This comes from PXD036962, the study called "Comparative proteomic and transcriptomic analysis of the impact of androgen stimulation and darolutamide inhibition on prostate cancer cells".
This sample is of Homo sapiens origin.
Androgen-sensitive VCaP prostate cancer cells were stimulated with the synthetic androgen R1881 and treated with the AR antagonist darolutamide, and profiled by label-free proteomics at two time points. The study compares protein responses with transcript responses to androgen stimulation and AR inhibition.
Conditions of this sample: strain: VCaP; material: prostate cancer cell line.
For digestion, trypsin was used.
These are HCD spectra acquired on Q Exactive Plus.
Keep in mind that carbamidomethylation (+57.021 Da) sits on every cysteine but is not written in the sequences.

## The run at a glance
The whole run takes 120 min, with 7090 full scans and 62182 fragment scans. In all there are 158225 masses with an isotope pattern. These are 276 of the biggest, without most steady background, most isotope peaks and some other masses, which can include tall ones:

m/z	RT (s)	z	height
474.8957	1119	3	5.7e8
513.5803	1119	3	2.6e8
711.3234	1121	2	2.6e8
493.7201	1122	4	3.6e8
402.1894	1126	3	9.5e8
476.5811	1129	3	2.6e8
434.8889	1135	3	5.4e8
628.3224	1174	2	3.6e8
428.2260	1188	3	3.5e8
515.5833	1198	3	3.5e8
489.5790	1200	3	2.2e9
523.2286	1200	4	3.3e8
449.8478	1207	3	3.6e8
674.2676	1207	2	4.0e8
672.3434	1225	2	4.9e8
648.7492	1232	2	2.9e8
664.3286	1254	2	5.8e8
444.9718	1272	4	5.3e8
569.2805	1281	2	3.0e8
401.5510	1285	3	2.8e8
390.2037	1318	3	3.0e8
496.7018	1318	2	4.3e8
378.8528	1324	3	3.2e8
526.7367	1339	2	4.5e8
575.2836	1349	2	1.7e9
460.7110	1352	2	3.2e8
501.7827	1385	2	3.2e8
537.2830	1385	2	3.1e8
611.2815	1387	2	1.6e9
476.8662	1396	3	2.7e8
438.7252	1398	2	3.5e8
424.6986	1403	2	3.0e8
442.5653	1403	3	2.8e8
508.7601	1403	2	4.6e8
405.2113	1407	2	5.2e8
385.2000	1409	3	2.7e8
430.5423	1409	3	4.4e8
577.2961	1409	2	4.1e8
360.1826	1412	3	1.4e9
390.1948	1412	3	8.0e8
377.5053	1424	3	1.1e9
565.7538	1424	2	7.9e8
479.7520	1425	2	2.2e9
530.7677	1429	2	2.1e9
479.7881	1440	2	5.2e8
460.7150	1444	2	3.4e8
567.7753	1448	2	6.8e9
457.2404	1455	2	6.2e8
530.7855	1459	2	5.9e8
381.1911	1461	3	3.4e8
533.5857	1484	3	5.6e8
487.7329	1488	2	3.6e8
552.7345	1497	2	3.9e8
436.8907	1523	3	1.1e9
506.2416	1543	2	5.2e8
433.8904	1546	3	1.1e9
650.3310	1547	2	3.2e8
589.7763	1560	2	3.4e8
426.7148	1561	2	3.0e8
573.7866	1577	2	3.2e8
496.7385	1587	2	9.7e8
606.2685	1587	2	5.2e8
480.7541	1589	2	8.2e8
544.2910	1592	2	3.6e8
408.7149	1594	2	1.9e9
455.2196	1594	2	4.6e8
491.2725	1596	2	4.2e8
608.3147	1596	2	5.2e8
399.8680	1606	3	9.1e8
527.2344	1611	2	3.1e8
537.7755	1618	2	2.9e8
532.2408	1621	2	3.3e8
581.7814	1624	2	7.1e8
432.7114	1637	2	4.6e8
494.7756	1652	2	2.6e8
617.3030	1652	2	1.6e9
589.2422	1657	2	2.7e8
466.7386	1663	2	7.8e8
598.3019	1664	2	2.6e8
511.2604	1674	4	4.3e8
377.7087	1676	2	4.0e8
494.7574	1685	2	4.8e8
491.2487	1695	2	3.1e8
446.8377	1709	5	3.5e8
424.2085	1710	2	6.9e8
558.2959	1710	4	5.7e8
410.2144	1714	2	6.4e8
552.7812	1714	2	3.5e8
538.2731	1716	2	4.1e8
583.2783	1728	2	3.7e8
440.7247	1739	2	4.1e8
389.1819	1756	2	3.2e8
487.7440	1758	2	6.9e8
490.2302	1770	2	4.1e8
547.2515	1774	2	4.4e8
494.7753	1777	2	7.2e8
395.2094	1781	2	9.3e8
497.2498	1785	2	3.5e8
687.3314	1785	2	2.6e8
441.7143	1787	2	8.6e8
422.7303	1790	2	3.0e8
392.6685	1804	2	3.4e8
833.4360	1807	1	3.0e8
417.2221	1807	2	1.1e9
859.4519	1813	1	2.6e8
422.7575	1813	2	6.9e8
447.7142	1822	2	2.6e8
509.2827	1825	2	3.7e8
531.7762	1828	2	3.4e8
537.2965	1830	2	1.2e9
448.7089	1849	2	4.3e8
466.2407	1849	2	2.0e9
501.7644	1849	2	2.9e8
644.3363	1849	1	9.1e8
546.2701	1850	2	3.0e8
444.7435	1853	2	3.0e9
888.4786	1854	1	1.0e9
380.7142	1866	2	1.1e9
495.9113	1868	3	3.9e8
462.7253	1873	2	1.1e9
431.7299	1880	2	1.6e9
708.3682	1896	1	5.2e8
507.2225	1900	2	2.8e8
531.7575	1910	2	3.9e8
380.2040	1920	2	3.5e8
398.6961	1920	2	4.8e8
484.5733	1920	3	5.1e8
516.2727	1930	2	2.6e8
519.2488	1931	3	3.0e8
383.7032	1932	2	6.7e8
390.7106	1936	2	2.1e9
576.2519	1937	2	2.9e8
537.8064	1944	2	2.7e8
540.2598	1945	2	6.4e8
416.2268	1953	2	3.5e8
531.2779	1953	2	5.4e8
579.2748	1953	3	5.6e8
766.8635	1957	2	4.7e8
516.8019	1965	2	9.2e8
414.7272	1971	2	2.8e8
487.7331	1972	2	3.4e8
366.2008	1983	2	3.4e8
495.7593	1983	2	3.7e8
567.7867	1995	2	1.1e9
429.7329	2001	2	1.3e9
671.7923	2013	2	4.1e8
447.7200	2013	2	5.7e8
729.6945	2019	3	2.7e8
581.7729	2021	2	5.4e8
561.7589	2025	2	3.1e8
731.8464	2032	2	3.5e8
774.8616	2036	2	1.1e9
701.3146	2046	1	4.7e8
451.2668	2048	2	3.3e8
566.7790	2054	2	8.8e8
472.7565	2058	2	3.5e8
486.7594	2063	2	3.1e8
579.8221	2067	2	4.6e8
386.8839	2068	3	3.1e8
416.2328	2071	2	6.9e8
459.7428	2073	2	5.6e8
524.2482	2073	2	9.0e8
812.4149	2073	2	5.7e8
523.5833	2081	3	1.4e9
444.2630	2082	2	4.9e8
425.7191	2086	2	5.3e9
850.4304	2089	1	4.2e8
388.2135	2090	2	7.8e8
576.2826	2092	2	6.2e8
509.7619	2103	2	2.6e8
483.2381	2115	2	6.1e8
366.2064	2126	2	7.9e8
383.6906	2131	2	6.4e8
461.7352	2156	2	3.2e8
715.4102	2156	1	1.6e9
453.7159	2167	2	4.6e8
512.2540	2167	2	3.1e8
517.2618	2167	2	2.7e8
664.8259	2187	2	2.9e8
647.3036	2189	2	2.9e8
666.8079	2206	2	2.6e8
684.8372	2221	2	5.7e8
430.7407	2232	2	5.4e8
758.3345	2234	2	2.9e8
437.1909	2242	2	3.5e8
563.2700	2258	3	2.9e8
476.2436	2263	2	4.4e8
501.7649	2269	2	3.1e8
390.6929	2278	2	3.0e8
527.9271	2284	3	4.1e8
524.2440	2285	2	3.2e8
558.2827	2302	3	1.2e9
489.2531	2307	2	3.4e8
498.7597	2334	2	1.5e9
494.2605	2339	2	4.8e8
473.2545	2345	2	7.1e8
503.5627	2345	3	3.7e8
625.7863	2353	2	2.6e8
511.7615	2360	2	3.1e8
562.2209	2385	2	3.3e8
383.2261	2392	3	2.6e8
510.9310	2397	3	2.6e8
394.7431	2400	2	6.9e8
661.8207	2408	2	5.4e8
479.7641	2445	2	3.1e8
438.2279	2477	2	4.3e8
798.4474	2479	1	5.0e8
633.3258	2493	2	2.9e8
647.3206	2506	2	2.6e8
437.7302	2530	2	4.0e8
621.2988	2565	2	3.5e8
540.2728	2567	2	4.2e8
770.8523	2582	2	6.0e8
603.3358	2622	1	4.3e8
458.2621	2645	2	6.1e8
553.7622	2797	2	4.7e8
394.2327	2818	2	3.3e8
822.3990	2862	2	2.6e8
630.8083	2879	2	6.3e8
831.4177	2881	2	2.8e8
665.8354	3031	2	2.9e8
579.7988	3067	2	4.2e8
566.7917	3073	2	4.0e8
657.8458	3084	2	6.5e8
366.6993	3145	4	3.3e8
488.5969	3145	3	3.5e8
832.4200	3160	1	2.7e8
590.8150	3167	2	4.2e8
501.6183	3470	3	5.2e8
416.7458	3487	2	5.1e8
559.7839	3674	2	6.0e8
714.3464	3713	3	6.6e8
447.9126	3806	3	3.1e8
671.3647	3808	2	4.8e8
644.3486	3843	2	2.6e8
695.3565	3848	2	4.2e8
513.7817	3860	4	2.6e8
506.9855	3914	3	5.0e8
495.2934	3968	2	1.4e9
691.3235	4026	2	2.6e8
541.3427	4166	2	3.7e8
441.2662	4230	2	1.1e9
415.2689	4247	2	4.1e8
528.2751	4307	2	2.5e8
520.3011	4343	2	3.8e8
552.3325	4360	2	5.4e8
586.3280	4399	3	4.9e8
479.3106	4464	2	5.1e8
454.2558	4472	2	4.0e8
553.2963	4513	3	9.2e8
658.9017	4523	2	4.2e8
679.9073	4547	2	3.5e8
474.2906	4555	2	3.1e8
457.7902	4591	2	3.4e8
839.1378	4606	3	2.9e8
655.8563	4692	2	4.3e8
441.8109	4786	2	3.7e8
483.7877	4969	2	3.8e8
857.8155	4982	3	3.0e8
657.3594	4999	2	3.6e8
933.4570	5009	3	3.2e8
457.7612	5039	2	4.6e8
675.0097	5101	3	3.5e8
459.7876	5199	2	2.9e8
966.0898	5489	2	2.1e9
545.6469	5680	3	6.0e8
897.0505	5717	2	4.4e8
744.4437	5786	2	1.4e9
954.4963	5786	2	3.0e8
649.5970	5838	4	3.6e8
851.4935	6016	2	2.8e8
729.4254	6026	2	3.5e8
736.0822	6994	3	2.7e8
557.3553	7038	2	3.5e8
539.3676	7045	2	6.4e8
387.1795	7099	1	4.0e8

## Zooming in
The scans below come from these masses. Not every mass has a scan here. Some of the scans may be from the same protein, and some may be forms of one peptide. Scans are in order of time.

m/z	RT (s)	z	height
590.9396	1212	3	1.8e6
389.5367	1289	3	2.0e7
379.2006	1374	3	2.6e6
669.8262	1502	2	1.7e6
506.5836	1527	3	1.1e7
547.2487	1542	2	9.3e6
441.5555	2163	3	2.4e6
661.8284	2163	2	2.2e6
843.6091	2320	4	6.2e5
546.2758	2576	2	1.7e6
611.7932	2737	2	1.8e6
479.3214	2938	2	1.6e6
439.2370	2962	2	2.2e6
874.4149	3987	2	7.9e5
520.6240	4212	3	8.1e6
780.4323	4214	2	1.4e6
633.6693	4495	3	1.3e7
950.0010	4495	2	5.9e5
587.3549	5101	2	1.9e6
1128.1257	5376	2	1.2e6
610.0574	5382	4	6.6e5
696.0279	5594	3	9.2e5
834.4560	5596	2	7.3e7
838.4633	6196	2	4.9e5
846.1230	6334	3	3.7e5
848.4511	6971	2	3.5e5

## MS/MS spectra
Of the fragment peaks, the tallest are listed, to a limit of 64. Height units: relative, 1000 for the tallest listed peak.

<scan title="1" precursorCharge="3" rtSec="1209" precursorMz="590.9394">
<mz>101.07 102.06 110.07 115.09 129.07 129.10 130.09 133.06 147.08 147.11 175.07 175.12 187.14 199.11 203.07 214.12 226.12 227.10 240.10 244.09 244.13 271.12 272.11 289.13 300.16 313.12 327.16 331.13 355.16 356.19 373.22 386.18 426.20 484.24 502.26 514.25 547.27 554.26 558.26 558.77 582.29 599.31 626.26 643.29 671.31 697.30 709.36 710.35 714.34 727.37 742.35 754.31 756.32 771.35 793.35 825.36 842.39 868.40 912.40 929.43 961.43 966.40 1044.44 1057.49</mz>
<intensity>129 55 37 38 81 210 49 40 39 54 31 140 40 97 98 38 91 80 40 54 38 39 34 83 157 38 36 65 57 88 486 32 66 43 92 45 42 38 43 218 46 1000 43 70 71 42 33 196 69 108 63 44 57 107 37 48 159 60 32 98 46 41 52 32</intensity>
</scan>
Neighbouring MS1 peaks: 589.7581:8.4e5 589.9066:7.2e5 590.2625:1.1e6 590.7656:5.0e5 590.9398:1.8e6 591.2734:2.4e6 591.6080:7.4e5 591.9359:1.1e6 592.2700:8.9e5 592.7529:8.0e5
Fragment annotation:
175.12  y1
373.22  y3
502.26  y4
599.31  y5
300.16  y5^2
727.37  y6
1057.49  y10
289.13  b2
514.25  b4
643.29  b5
771.35  b7
386.18  b7^2
842.39  b8
1044.44  b10
356.19  y3-NH3
582.29  y5-NH3
709.36  y6-H2O
710.35  y6-NH3
271.12  b2-H2O
272.11  b2-NH3
626.26  b5-NH3
697.30  b6-NH3
754.31  b7-NH3
825.36  b8-NH3
129.07  int AG
175.07  int SD-CO
199.11  int PT
203.07  int SD
226.12  int PQ
227.10  int PE
244.09  int DQ
313.12  int SDQ-H2O
331.13  int SDQ
355.16  int PQE
426.20  int PQEA
554.26  int PQEAGA
101.07  imm Q
102.06  imm E
Proposed sequence: KCPQEAGASDQPEPTR
ID confidence: almost certain, 99%

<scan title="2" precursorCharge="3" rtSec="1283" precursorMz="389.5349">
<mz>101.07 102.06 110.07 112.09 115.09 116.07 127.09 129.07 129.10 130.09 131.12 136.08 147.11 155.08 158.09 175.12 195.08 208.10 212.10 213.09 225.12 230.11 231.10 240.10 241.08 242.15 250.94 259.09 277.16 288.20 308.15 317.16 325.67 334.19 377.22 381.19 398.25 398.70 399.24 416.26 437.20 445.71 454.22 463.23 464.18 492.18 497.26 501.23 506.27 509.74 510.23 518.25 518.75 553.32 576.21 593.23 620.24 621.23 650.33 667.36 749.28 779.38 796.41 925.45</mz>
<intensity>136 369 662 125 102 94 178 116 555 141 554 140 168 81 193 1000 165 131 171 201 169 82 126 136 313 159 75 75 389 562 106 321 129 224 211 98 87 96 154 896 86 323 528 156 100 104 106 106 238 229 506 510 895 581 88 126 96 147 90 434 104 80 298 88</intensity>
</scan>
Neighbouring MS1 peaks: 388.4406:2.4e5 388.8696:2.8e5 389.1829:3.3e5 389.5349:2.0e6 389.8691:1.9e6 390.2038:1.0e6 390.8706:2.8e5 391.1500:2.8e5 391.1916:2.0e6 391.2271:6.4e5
Fragment annotation:
175.12  y1
288.20  y2
416.26  y3
553.32  y4
277.16  y4^2
667.36  y5
334.19  y5^2
796.41  y6
398.70  y6^2
925.45  y7
463.23  y7^2
242.15  b2
158.09  y1-NH3
398.25  y3-H2O
399.24  y3-NH3
650.33  y5-NH3
325.67  y5-NH3^2
779.38  y6-NH3
454.22  y7-H2O^2
518.25  y8-H2O^2
518.75  y8-NH3^2
225.12  b2-NH3
231.10  int EE-CO
241.08  int EE-H2O
259.09  int EE
101.07  imm Q
102.06  imm E
110.07  imm H
112.09  imm R-NH3
Proposed sequence: LQEENHQLR
ID confidence: almost certain, 99%

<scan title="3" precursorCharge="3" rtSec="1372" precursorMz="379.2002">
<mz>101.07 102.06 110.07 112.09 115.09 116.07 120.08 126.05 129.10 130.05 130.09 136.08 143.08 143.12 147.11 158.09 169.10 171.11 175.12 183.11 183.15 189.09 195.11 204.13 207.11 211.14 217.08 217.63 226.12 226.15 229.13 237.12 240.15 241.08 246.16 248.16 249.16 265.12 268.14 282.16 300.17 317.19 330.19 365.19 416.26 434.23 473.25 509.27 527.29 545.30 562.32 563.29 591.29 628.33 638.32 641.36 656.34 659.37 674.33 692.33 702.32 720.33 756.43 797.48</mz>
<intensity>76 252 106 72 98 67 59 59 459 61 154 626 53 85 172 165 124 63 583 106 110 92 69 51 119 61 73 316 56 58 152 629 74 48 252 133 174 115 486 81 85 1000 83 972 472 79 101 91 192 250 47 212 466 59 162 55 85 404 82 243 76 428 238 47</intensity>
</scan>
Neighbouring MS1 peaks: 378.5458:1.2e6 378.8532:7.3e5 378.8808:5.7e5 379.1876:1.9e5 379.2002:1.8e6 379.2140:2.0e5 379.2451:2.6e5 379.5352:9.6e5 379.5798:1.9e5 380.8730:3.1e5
Fragment annotation:
175.12  y1
246.16  y2
317.19  y3
416.26  y4
545.30  y5
656.34  y6
591.29  b5
720.33  b6
158.09  y1-NH3
229.13  y2-NH3
300.17  y3-NH3
527.29  y5-H2O
638.32  y6-H2O
268.14  b2-H2O
365.19  b3-H2O
702.32  b6-H2O
102.06  a1
563.29  a5
692.33  a6
115.09  int AA-CO
143.08  int AA
143.12  int VA-CO
171.11  int VA
195.11  int PP
241.08  int E(-h2o)E
112.09  imm R-NH3
Proposed sequence: ERPPE(-h2o)EVAAR
ID confidence: more likely than not, 75%
Other candidates: E(-h2o)RPPEEVAAR, less likely, 10%; none of these, less likely, 15%
The site of the modification is ambiguous.

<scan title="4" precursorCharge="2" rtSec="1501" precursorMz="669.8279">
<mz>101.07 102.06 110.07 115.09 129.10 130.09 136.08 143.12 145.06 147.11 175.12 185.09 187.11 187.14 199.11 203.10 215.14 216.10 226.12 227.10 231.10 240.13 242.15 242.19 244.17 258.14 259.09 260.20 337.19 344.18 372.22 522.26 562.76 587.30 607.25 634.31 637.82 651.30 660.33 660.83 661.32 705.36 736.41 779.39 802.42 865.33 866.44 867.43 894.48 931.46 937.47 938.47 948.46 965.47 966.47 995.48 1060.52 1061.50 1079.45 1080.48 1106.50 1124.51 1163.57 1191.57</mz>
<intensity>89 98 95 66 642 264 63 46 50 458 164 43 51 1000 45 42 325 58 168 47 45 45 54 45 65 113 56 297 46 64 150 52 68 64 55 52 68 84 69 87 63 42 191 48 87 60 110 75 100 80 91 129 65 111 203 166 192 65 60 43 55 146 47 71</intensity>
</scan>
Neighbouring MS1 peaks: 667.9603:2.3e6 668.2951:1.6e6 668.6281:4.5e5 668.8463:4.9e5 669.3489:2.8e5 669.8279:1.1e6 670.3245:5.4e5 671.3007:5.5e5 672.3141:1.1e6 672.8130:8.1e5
Fragment annotation:
147.11  y1
260.20  y2
522.26  y4
651.30  y5
779.39  y6
995.48  y8
1124.51  y9
562.76  y9^2
215.14  b2
344.18  b3
1079.45  b9
129.10  y1-H2O
130.09  y1-NH3
242.19  y2-H2O
587.30  y5-CH4SO
1060.52  y9-CH4SO
1106.50  y9-H2O
187.14  a2
637.82  prec-CH4SO^2
661.32  prec-NH3^2
231.10  int EE-CO
240.13  int KE-H2O
258.14  int KE
259.09  int EE
102.06  imm E
Proposed sequence: TLEESKEM(ox)DIK
ID confidence: almost certain, 99%

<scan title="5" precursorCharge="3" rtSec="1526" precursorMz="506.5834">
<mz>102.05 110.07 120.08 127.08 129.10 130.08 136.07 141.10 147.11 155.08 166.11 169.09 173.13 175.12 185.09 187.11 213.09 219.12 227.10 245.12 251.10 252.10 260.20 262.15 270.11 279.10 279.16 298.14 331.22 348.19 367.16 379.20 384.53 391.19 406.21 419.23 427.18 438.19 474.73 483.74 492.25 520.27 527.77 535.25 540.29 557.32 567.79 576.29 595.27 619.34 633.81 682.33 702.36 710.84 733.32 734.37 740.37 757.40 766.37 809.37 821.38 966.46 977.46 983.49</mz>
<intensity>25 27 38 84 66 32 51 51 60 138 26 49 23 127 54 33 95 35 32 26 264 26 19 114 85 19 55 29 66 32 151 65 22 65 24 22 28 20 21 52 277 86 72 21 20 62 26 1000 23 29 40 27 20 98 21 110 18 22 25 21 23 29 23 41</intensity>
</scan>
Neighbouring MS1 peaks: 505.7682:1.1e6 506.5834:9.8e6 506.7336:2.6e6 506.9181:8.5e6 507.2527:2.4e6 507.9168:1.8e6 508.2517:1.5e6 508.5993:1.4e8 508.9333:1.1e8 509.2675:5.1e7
Fragment annotation:
175.12  y1
331.22  y2
166.11  y2^2
557.32  y4
279.16  y4^2
757.40  y6
379.20  y6^2
983.49  y8
492.25  y8^2
527.77  y9^2
576.29  y10^2
633.81  y11^2
682.33  y12^2
710.84  y13^2
155.08  b2
367.16  b4
535.25  b6
540.29  y4-NH3
740.37  y6-NH3
966.46  y8-NH3
483.74  y8-NH3^2
567.79  y10-NH3^2
127.08  a2
213.09  int PD
227.10  int PE
270.11  int GPD
298.14  int APE
427.18  int PEAE
595.27  int PAPEAE
Proposed sequence: PGPDPAPEAEPERR
ID confidence: almost certain, 99%

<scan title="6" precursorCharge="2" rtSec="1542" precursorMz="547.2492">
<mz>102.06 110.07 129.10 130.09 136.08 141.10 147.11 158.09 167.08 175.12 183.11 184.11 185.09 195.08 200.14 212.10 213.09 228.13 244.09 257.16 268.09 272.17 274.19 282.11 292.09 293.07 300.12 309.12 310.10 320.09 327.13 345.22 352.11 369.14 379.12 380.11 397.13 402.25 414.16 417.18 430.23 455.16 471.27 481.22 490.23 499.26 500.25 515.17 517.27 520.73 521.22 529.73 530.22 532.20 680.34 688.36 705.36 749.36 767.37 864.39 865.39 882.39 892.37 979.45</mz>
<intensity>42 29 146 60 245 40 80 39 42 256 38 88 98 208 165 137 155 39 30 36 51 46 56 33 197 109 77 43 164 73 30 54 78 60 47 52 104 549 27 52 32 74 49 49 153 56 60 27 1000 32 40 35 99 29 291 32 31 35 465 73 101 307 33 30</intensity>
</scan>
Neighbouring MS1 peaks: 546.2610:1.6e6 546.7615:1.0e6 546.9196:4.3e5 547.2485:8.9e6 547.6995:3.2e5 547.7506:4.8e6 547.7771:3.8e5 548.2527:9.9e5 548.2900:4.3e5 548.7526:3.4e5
Fragment annotation:
175.12  y1
274.19  y2
345.22  y3
402.25  y4
517.27  y5
680.34  y6
767.37  y7
882.39  y8
979.45  y9
490.23  y9^2
212.10  b2
327.13  b3
414.16  b4
158.09  y1-NH3
257.16  y2-NH3
500.25  y5-NH3
749.36  y7-H2O
864.39  y8-H2O
481.22  y9-H2O^2
195.08  b2-NH3
309.12  b3-H2O
310.10  b3-NH3
397.13  b4-NH3
184.11  a2
185.09  int PD-CO
213.09  int PD
228.13  int GAV
244.09  int N(deam)GA
282.11  int PDS-H2O
300.12  int PDS
136.08  imm Y
Proposed sequence: NPDSYN(deam)GAVR
ID confidence: almost certain, 99%

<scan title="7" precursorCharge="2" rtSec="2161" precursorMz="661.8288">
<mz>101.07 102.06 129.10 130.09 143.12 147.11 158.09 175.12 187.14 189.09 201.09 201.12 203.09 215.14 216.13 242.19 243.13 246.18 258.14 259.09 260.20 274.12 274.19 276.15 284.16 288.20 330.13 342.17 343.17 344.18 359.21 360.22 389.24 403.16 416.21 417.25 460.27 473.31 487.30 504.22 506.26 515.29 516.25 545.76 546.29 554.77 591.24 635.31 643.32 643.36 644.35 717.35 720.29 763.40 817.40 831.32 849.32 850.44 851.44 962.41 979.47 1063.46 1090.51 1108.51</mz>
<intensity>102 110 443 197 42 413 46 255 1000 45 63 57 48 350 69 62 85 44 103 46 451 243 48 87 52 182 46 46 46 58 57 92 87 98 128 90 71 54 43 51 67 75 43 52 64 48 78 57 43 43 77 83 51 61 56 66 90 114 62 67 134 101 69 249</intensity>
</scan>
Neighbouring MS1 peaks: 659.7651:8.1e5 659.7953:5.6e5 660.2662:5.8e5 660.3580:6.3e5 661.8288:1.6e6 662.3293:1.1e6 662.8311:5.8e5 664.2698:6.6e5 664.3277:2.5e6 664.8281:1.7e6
Relative to scan 4, this peptide measures about 16.00 Da lighter. Recurring here: that scan's b2, b3, y1 and y2. Moved by the same mass: scan 4's b9 to 1063.46, y4 to 506.26, y5 to 635.31, y6 to 763.40, y8 to 979.47.
Fragment annotation:
147.11  y1
260.20  y2
506.26  y4
635.31  y5
763.40  y6
979.47  y8
1108.51  y9
554.77  y9^2
215.14  b2
344.18  b3
817.40  b7
1063.46  b9
129.10  y1-H2O
130.09  y1-NH3
242.19  y2-H2O
1090.51  y9-H2O
545.76  y9-H2O^2
187.14  a2
216.13  int SK
243.13  int LE
258.14  int KE
259.09  int EE
102.06  imm E
Proposed sequence: TLEESKEMDIK
ID confidence: almost certain, 99%
Further peaks fit a co-eluting peptide: EAEQM(ox)GNELER (2+, m/z 661.29): y1 175.12, b2 201.09, b3 330.13, y3 417.25, y4 546.29, y6 717.35

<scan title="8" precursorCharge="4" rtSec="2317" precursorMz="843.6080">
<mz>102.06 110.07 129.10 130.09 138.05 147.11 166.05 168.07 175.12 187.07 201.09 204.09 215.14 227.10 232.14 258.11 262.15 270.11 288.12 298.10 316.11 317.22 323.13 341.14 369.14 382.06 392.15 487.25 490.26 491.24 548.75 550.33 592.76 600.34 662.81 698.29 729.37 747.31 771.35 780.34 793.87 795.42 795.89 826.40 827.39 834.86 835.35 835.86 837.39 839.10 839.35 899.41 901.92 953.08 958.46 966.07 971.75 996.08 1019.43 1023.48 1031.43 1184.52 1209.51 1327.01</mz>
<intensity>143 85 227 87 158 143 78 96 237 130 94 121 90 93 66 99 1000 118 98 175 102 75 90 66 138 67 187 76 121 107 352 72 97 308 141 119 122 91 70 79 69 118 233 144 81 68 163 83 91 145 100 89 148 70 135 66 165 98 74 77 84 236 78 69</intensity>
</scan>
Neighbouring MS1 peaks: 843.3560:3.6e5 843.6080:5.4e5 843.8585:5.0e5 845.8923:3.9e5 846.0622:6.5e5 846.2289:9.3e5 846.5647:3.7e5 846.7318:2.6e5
Fragment annotation:
175.12  y1
262.15  y2
490.26  y4
491.24  y8^2
548.75  y9^2
662.81  y11^2
899.41  y15^2
1209.51  y21^2
971.75  y26^3
187.07  b2
316.11  b3
298.10  b3-H2O
369.14  b4-H2O
102.06  a1
288.12  a3
839.10  prec-NH3^4
258.11  int GEA
110.07  imm H
839.35  prec-NH3^4 iso1
Proposed sequence: EGEAAGGDHETESTSDKETDIDDRYGDLDSR isolated at M+1
ID confidence: highly likely, 90%

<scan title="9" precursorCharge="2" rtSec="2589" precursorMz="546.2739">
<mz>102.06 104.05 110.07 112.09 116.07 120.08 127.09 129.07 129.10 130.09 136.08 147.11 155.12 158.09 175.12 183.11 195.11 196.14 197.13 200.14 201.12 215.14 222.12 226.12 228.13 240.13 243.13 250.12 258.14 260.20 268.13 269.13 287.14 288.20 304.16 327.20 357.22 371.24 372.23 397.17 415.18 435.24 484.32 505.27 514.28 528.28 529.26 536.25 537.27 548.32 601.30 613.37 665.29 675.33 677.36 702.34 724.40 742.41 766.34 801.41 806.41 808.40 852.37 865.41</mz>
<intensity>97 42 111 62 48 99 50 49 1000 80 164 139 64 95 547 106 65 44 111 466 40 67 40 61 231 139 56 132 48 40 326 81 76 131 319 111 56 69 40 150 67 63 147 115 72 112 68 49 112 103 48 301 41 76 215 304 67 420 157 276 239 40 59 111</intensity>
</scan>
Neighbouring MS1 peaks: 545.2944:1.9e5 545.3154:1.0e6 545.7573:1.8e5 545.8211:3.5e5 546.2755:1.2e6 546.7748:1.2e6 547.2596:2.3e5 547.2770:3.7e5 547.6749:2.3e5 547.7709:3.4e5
Fragment annotation:
175.12  y1
288.20  y2
435.24  y3
548.32  y4
677.36  y5
806.41  y6
158.09  y1-NH3
371.24  y3-CH4SO
484.32  y4-CH4SO
613.37  y5-CH4SO
742.41  y6-CH4SO
268.13  b2-H2O
397.17  b3-H2O
258.14  a2
514.28  prec-CH4SO^2
537.27  prec-H2O^2
102.06  imm E
104.05  imm M
112.09  imm R-NH3
Proposed sequence: (fo)-EKEELM(ox)LR
ID confidence: more likely than not, 80%
Other candidates: EK(fo)EELM(ox)LR, less likely, 5%; none of these, less likely, 15%
The site of the modification is ambiguous.

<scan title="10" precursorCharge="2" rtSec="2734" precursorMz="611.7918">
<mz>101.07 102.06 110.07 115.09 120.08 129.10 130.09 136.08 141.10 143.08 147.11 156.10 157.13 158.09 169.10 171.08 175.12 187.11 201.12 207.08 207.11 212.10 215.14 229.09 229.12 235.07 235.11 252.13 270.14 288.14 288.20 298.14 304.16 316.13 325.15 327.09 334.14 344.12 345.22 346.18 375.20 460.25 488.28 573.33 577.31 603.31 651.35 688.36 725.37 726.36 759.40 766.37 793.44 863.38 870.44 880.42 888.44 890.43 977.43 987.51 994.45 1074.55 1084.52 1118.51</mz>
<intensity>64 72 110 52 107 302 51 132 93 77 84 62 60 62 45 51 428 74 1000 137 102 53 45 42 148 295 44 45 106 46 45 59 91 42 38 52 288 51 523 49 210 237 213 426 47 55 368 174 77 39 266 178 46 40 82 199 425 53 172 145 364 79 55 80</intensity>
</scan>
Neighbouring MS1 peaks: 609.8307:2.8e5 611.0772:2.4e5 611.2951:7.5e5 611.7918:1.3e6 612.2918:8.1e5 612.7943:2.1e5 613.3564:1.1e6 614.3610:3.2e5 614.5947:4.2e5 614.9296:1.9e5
Fragment annotation:
175.12  y1
304.16  y2
375.20  y3
488.28  y4
651.35  y5
766.37  y6
880.42  y7
994.45  y8
229.12  b2
158.09  y1-NH3
977.43  y8-NH3
325.15  b3-H2O
201.12  a2
344.12  int NND
102.06  imm E
136.08  imm Y
Proposed sequence: DINNDYLAER
ID confidence: almost certain, 99%

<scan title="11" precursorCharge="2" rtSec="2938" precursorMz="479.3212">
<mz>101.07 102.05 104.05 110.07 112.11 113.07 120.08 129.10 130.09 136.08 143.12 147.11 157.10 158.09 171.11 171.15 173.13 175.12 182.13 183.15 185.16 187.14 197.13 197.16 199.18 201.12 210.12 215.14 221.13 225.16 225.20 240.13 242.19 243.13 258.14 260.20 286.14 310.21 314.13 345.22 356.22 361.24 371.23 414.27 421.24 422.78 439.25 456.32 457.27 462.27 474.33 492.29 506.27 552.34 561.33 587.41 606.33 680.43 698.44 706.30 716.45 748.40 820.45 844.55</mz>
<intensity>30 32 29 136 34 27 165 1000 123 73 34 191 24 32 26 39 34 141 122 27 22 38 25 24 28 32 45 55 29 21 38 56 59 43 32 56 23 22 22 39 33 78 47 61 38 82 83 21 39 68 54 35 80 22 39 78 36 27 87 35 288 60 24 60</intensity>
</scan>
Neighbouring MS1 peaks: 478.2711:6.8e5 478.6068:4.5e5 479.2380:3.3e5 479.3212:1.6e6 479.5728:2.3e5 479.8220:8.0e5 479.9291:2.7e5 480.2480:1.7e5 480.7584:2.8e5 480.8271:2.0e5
Fragment annotation:
147.11  y1
260.20  y2
361.24  y3
474.33  y4
587.41  y5
716.45  y6
844.55  y7
422.78  y7^2
242.19  b2
371.23  b3
698.44  b6
129.10  y1-H2O
130.09  y1-NH3
456.32  y4-H2O
414.27  y7-NH3^2
225.16  b2-NH3
680.43  b6-H2O
356.22  int EIL
457.27  int EILT
102.05  imm E
Proposed sequence: LKEILTLK
ID confidence: more likely than not, 65%
Other candidates: LKEILTIK, less likely, 35%
I/L variants: identical fragment masses.

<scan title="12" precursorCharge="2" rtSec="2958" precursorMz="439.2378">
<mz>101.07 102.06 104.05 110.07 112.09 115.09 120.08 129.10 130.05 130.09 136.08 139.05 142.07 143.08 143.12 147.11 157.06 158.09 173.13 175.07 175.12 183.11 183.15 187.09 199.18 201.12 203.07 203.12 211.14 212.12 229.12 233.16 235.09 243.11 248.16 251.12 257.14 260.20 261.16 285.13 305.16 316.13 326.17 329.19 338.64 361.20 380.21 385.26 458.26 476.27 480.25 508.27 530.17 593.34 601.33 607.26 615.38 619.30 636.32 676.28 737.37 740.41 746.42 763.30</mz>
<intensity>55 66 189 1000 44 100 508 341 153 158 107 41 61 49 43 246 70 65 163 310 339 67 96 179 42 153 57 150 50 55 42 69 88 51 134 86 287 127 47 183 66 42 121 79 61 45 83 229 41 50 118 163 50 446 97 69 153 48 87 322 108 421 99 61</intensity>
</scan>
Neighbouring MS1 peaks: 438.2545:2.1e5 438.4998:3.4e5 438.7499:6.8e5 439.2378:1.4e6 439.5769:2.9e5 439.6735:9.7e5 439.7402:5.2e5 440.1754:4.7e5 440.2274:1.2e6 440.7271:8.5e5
Fragment annotation:
175.12  y1
480.25  y4
593.34  y5
740.41  y6
285.13  b2
158.09  y1-NH3
305.16  y2-NH3
380.21  b3-H2O
257.14  a2
110.07  imm H
112.09  imm R-NH3
120.08  imm F
Proposed sequence: HFLSAFR
ID confidence: highly likely, 95%

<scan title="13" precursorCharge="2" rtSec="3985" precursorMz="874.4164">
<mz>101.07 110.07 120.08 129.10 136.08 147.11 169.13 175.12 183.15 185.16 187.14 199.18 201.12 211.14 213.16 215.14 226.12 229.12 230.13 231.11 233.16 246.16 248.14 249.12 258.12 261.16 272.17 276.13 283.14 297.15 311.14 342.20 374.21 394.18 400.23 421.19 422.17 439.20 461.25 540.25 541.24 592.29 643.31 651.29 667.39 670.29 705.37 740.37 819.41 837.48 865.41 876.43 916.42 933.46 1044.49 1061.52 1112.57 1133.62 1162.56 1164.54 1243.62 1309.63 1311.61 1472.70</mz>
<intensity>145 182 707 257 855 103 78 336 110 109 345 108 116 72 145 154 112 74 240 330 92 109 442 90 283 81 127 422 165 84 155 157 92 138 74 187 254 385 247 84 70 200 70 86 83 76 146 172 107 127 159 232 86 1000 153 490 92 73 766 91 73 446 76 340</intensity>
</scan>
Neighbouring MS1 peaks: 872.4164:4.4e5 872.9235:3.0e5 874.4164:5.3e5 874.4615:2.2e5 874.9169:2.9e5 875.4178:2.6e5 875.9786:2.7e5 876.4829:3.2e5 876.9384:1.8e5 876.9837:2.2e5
Fragment annotation:
175.12  y1
246.16  y2
374.21  y3
461.25  y4
592.29  y5
705.37  y6
819.41  y7
876.43  y8
933.46  y9
1061.52  y10
1162.56  y11
1309.63  y12
1472.70  y13
276.13  b2
439.20  b3
916.42  y9-NH3
1044.49  y10-NH3
258.12  b2-H2O
421.19  b3-H2O
422.17  b3-NH3
670.29  b5-NH3
101.07  a1
248.14  a2
865.41  prec-H2O^2
231.11  int FT-H2O
249.12  int FT
283.14  int FY-CO
311.14  int FY
120.08  imm F
136.08  imm Y
Proposed sequence: QFYFTQGGNLMSQAR
ID confidence: almost certain, 99%

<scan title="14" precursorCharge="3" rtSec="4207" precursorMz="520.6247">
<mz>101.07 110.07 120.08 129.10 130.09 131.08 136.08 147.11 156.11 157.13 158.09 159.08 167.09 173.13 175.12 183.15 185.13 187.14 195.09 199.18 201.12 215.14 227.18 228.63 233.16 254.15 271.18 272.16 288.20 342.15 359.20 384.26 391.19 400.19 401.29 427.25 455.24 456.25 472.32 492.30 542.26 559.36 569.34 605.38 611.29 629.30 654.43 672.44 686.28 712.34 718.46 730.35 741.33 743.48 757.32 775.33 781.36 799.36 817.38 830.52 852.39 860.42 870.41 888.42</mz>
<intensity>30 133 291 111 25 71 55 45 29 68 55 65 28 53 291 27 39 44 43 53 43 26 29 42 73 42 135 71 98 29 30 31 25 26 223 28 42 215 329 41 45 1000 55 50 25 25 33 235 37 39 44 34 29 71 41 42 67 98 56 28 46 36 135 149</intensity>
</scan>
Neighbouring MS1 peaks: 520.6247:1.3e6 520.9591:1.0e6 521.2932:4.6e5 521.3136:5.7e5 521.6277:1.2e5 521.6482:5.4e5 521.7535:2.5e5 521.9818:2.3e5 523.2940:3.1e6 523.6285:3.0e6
Fragment annotation:
175.12  y1
288.20  y2
401.29  y3
472.32  y4
559.36  y5
672.44  y6
743.48  y7
455.24  b4
629.30  b6
730.35  b7
817.38  b8
888.42  b9
158.09  y1-NH3
271.18  y2-NH3
384.26  y3-NH3
654.43  y6-H2O
611.29  b6-H2O
712.34  b7-H2O
400.19  b8-H2O^2
870.41  b9-H2O
233.16  a2
427.25  a4
860.42  a9
131.08  int SA-CO
157.13  int AL-CO
159.08  int SA
167.09  int GH-CO
173.13  int LS-CO
185.13  int AL
195.09  int GH
201.12  int LS
254.15  int SAL-H2O
272.16  int SAL
110.07  imm H
120.08  imm F
Proposed sequence: LFGHSSTSALSAILR
ID confidence: almost certain, 99%
Further peaks fit a co-eluting peptide: LLHQLIFQIPPSR (3+, m/z 521.31): b2 227.18, y3 359.20, y4 456.25, b4 492.30, y5 569.34, b5 605.38, b6 718.46

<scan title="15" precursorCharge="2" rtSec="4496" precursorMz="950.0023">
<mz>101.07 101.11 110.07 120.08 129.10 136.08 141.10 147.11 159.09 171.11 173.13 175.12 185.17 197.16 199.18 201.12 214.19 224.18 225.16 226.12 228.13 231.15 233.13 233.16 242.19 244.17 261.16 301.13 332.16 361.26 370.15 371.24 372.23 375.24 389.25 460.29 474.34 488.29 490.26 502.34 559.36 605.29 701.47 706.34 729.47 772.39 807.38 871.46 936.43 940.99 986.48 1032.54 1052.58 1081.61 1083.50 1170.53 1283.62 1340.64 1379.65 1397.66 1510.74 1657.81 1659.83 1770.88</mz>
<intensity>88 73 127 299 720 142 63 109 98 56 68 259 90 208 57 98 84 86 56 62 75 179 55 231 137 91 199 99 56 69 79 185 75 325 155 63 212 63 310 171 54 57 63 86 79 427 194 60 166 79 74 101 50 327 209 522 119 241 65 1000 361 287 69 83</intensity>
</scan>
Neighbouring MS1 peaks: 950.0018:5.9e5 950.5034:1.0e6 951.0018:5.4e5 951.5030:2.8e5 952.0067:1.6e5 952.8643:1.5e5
Fragment annotation:
175.12  y1
375.24  y3
490.26  y4
605.29  y5
706.34  y6
807.38  y7
936.43  y8
1083.50  y9
1170.53  y10
1283.62  y11
1340.64  y12
1397.66  y13
1510.74  y14
1657.81  y15
1770.88  y16
242.19  b2
389.25  b3
502.34  b4
559.36  b5
729.47  b7
1379.65  y13-H2O
224.18  b2-H2O
225.16  b2-NH3
371.24  b3-H2O
372.23  b3-NH3
101.11  a1
214.19  a2
361.26  a3
474.34  a4
701.47  a7
940.99  prec-H2O^2
171.11  int IG
173.13  int LS-CO
201.12  int LS
228.13  int IGG
233.16  int LF-CO
261.16  int LF
120.08  imm F
Proposed sequence: KLFIGGLSFETTDDSLR
ID confidence: almost certain, 99%

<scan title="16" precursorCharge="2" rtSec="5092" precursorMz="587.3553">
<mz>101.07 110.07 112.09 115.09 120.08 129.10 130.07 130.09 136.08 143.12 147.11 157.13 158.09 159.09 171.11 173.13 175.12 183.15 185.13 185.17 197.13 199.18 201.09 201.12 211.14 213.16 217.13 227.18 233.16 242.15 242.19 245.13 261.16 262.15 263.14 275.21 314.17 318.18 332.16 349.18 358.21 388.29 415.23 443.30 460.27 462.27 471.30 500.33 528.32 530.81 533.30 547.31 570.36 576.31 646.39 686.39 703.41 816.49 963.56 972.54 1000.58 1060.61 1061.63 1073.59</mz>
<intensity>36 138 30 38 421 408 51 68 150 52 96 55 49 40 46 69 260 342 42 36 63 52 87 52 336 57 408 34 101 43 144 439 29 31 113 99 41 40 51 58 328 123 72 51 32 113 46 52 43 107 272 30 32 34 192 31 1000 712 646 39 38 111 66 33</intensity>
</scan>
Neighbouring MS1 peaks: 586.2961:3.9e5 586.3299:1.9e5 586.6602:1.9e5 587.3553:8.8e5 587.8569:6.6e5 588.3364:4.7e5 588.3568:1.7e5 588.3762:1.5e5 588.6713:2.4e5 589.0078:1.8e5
Fragment annotation:
175.12  y1
262.15  y2
349.18  y3
462.27  y4
533.30  y5
646.39  y6
703.41  y7
816.49  y8
963.56  y9
1060.61  y10
530.81  y10^2
211.14  b2
358.21  b3
471.30  b4
528.32  b5
158.09  y1-NH3
332.16  y3-NH3
183.15  a2
443.30  a4
500.33  a5
143.12  int LG-CO
157.13  int LA-CO
171.11  int LG
173.13  int LS-CO
185.13  int LA
201.12  int LS
217.13  int PF-CO
233.16  int FL-CO
242.15  int GLA
245.13  int PF
261.16  int FL
318.18  int FLG
415.23  int PFLG
112.09  imm R-NH3
120.08  imm F
Proposed sequence: LPFLGLALSSR
ID confidence: almost certain, 99%

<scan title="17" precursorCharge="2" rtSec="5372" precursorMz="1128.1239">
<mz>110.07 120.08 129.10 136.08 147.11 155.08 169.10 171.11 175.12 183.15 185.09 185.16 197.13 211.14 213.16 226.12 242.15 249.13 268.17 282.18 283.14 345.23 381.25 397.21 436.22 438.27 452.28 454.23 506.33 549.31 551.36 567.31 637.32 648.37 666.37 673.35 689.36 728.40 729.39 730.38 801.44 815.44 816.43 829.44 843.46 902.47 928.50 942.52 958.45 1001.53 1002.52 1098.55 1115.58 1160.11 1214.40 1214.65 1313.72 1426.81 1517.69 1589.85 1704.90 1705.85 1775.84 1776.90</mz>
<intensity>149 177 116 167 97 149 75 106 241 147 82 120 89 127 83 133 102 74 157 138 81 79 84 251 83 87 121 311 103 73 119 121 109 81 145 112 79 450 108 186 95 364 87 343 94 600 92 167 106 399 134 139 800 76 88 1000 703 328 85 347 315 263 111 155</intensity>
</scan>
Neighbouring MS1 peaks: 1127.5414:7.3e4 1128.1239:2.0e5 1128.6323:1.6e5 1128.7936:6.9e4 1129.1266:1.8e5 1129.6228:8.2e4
Fragment annotation:
175.12  y1
345.23  y3
728.40  y7
815.44  y8
902.47  y9
1001.53  y10
1115.58  y11
1214.65  y12
1313.72  y13
1426.81  y14
1589.85  y15
1704.90  y16
213.16  b2
551.36  b6
666.37  b7
829.44  b8
942.52  b9
1098.55  y11-NH3
648.37  b7-H2O
185.16  a2
155.08  int GP
171.11  int LG
183.15  int PL-CO
185.09  int SP
211.14  int PL
242.15  int AGL
268.17  int LGP
282.18  int PLA
397.21  int PLAD
136.08  imm Y
Proposed sequence: VLGPLADYLVVNVSSPNTAGLR
ID confidence: almost certain, 99%

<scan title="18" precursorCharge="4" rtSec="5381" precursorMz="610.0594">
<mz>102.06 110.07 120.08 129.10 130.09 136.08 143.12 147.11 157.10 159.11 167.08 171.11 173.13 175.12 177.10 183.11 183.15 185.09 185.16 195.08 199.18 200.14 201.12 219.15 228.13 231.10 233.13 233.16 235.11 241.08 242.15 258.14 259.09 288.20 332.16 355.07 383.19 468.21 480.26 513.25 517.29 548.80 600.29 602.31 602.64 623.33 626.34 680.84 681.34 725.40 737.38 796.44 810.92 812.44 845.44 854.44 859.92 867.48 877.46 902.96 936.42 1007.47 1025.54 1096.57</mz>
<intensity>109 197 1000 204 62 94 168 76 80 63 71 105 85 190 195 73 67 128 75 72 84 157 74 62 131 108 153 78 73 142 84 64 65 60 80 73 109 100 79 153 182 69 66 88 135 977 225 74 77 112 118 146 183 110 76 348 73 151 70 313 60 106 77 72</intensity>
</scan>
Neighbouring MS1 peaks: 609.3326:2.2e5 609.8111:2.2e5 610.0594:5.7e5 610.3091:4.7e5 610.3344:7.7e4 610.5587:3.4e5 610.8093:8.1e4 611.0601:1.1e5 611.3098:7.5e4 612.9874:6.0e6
Fragment annotation:
175.12  y1
480.26  y4
877.46  y7
517.29  y8^2
623.33  y10^2
680.84  y11^2
737.38  y12^2
810.92  y13^2
854.44  y14^2
902.96  y15^2
602.31  y15^3
259.09  b2
241.08  b2-H2O
468.21  b5-H2O
102.06  a1
231.10  a2
143.12  int GL-CO
157.10  int PS-CO
167.08  int PS-H2O
171.11  int GL
173.13  int LS-CO
183.11  int LS-H2O
185.09  int PS
201.12  int LS
228.13  int GLG
235.11  int SF
332.16  int FPS
110.07  imm H
120.08  imm F
602.64  y15^3 iso1
681.34  y11^2 iso1
Proposed sequence: EEGLGFPSFLDPDRHFLSAFR
ID confidence: highly likely, 90%

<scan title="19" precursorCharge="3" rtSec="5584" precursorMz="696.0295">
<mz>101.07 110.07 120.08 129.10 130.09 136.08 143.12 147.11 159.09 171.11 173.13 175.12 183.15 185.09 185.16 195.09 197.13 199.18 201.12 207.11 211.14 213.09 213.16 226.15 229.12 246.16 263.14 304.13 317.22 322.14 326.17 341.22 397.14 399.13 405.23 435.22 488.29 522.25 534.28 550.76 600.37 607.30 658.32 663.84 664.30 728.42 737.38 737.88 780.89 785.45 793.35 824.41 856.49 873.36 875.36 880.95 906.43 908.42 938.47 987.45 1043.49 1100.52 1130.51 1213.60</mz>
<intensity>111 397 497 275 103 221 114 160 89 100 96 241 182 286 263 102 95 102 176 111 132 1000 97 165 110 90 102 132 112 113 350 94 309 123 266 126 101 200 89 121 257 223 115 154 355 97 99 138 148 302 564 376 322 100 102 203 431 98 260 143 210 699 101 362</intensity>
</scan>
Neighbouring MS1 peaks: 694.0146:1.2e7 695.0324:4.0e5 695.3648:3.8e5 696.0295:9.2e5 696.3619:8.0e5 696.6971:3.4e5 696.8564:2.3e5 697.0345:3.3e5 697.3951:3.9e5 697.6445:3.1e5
Fragment annotation:
175.12  y1
405.23  y3
664.30  y6
793.35  y7
906.43  y8
1043.49  y9
522.25  y9^2
1100.52  y10
550.76  y10^2
1213.60  y11
607.30  y11^2
663.84  y12^2
737.38  y13^2
780.89  y14^2
824.41  y15^2
880.95  y16^2
938.47  y17^2
211.14  b2
326.17  b3
183.15  a2
143.12  int LG-CO
171.11  int LG
173.13  int IS-CO
185.09  int PD-CO
195.09  int GH
201.12  int IS
213.09  int PD
229.12  int DI
304.13  int SSF-H2O
322.14  int SSF
435.22  int ISSF
110.07  imm H
120.08  imm F
737.88  y13^2 iso1
Proposed sequence: IPDISSFLLGHIEGSDMVR
ID confidence: almost certain, 99%

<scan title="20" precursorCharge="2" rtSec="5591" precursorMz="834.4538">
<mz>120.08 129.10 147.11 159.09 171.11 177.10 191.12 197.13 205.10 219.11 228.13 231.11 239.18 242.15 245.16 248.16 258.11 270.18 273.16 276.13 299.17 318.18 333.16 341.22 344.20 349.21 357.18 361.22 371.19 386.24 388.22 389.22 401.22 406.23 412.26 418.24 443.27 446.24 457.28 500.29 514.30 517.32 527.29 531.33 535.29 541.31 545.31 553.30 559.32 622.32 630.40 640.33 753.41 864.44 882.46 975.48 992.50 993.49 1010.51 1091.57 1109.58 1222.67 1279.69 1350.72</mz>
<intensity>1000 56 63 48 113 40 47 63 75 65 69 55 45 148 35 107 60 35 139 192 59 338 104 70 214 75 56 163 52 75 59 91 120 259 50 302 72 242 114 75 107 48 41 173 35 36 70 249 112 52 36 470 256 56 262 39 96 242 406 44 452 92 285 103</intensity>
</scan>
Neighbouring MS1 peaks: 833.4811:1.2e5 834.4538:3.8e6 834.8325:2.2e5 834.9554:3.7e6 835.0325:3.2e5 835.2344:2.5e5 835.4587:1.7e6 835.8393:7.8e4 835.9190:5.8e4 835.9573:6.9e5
Fragment annotation:
147.11  y1
248.16  y2
349.21  y3
406.23  y4
553.30  y5
640.33  y6
753.41  y7
882.46  y8
1010.51  y9
1109.58  y10
1222.67  y11
1279.69  y12
1350.72  y13
171.11  b2
318.18  b3
389.22  b4
446.24  b5
559.32  b6
129.10  y1-H2O
388.22  y4-H2O
535.29  y5-H2O
622.32  y6-H2O
864.44  y8-H2O
992.50  y9-H2O
993.49  y9-NH3
1091.57  y10-H2O
541.31  b6-H2O
361.22  a4
418.24  a5
531.33  a6
177.10  int GF-CO
191.12  int FA-CO
205.10  int GF
219.11  int FA
228.13  int VQ
242.15  int AGL
258.11  int QE
270.18  int GLV
276.13  int GFA
333.16  int GFAG
341.22  int LVQ
357.18  int VQE
371.19  int QEI
120.08  imm F
Proposed sequence: LGFAGLVQEISFGTTK
ID confidence: almost certain, 99%

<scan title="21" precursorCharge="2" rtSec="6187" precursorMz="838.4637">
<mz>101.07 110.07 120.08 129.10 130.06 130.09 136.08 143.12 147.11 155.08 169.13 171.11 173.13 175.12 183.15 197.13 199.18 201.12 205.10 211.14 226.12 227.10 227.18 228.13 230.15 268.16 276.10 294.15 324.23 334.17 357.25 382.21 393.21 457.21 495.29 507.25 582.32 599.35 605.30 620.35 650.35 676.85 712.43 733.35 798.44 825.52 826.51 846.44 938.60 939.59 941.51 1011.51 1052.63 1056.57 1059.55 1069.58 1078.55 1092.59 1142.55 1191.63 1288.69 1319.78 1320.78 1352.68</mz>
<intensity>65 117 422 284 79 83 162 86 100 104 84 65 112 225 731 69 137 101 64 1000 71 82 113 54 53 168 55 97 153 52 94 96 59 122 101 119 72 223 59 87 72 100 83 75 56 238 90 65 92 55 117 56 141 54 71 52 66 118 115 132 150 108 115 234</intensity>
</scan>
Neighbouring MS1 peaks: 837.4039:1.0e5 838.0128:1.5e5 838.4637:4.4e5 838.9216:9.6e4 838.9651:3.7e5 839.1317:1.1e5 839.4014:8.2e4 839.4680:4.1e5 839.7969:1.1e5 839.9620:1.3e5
Fragment annotation:
147.11  y1
294.15  y2
393.21  y3
507.25  y4
620.35  y5
1011.51  y8
1142.55  y9
1352.68  y11
676.85  y11^2
211.14  b2
324.23  b3
1056.57  b9
129.10  y1-H2O
130.09  y1-NH3
230.15  y2-CH4SO
1078.55  y9-CH4SO
1288.69  y11-CH4SO
183.15  a2
457.21  int PLMD
136.08  imm Y
Proposed sequence: IPIPLMDYILNVM(ox)K
ID confidence: almost certain, 99%

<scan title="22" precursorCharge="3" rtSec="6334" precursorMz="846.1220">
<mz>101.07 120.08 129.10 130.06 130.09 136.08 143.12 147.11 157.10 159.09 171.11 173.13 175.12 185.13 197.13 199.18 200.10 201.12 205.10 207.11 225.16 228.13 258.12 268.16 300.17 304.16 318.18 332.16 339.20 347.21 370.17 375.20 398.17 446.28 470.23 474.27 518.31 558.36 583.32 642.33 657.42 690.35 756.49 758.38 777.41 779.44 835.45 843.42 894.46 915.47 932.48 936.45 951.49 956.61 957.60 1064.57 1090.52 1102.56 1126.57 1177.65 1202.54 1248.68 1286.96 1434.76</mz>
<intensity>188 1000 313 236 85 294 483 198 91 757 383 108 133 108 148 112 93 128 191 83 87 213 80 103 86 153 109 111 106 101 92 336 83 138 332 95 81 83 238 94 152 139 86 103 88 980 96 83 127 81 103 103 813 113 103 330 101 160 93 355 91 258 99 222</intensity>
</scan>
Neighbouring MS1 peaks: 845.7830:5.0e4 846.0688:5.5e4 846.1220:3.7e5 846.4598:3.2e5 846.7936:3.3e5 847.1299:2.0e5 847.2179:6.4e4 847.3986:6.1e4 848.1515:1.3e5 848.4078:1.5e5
Fragment annotation:
147.11  y1
470.23  y4
583.32  y5
779.44  y7
894.46  y8
951.49  y9
1064.57  y10
1177.65  y11
1248.68  y12
1434.76  y13
171.11  b2
318.18  b3
375.20  b4
474.27  b5
932.48  b10
129.10  y1-H2O
130.09  y1-NH3
300.17  b3-H2O
915.47  b10-NH3
143.12  a2
347.21  a4
157.10  int GV
185.13  int AL
197.13  int PV
200.10  int AAG
205.10  int FG
228.13  int VQ
258.12  int WA
304.16  int VFG
518.31  int PVLHA
101.07  imm Q
120.08  imm F
159.09  imm W
Proposed sequence: AVFGVQSTAAGLWALLGDPVLHADK
ID confidence: almost certain, 99%

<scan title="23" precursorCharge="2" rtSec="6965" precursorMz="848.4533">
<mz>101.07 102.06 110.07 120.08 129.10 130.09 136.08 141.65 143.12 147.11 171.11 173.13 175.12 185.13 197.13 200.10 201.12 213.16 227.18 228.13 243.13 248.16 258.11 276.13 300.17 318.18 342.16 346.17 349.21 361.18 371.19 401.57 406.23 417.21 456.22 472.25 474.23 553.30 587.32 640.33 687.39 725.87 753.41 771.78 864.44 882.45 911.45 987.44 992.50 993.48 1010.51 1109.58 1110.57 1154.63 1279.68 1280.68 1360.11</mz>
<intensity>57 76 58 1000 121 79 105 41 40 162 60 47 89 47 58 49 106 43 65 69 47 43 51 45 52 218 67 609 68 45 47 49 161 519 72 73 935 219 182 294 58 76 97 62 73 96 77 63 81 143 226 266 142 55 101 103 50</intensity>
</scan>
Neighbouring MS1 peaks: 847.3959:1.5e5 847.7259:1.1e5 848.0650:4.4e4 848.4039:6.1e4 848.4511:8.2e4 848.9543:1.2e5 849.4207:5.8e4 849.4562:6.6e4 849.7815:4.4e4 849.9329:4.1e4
Against scan 20, this peptide measures about 28.00 Da heavier. Shared peaks include that scan's y4, y5, y6, y7, y8, y9, y10 and y12. Moved by the same mass: scan 20's b3 to 346.17, b4 to 417.21, b5 to 474.23, b6 to 587.32.
Fragment annotation:
147.11  y1
248.16  y2
349.21  y3
406.23  y4
553.30  y5
640.33  y6
753.41  y7
882.45  y8
1010.51  y9
1109.58  y10
1279.68  y12
346.17  b3
417.21  b4
474.23  b5
587.32  b6
129.10  y1-H2O
130.09  y1-NH3
864.44  y8-H2O
992.50  y9-H2O
993.48  y9-NH3
456.22  b5-H2O
171.11  a2
318.18  a3
173.13  int IS-CO
201.12  int IS
213.16  int LV
228.13  int VQ
243.13  int EI
258.11  int QE
276.13  int GFA
101.07  imm Q
102.06  imm E
120.08  imm F
Proposed sequence: (fo)-LGFAGLVQEISFGTTK
ID confidence: highly likely, 85%
Other candidates: none of these, less likely, 15%

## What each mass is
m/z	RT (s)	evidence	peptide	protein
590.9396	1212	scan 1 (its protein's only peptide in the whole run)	KCPQEAGASDQPEPTR	AKAP5 (rests on one peptide)
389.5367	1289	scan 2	LQEENHQLR	RUFY2
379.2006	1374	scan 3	ERPPE(-h2o)EVAAR (site uncertain)	IMMT
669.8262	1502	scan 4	TLEESKEM(ox)DIK	HUWE1
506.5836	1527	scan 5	PGPDPAPEAEPERR	FAM83H
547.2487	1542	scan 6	NPDSYN(deam)GAVR	NUDCD3
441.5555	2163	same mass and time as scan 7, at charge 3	TLEESKEMDIK	HUWE1
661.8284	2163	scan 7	TLEESKEMDIK	HUWE1
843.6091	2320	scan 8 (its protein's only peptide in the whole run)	EGEAAGGDHETESTSDKETDIDDRYGDLDSR isolated at M+1	CDS1 (rests on one peptide)
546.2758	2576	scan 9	(fo)-EKEELM(ox)LR (site uncertain)	EZR
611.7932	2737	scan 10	DINNDYLAER	TBCK
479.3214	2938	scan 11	LKEILTLK (I or L uncertain)	APPL1 (or a close relative)
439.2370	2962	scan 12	HFLSAFR	FAM83H
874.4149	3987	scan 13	QFYFTQGGNLMSQAR	APPL1
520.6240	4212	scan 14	LFGHSSTSALSAILR	HUWE1
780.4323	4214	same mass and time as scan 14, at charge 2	LFGHSSTSALSAILR	HUWE1
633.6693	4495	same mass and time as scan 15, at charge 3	KLFIGGLSFETTDDSLR	HNRNPA3
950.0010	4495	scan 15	KLFIGGLSFETTDDSLR	HNRNPA3
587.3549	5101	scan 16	LPFLGLALSSR	ERCC2
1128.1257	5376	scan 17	VLGPLADYLVVNVSSPNTAGLR	DHODH
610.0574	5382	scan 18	EEGLGFPSFLDPDRHFLSAFR	FAM83H
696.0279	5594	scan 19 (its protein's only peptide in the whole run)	IPDISSFLLGHIEGSDMVR	POMK (rests on one peptide)
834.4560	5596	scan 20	LGFAGLVQEISFGTTK	CCT5
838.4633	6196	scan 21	IPIPLMDYILNVM(ox)K	HUWE1
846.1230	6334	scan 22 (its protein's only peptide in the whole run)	AVFGVQSTAAGLWALLGDPVLHADK	CLN8 (rests on one peptide)
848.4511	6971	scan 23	(fo)-LGFAGLVQEISFGTTK	CCT5

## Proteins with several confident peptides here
- Scans 4, 7, 14 and 21: 3 peptides of E3 ubiquitin-protein ligase HUWE1 (HUWE1, Q7Z6Z7). These scans cover residues 762-775, 1703-1713 and 3112-3126 of its 4374 residues.
- Scans 5, 12 and 18: 3 peptides of Protein FAM83H (FAM83H, Q6ZRV2). These scans cover residues 335-355 and 556-569 of its 1179 residues.
- Scans 11 and 13: 2 peptides of DCC-interacting protein 13-alpha (APPL1, Q9UKG1). These scans cover residues 123-130 and 300-314 of its 709 residues. 1 of the peptides could also come from a close relative.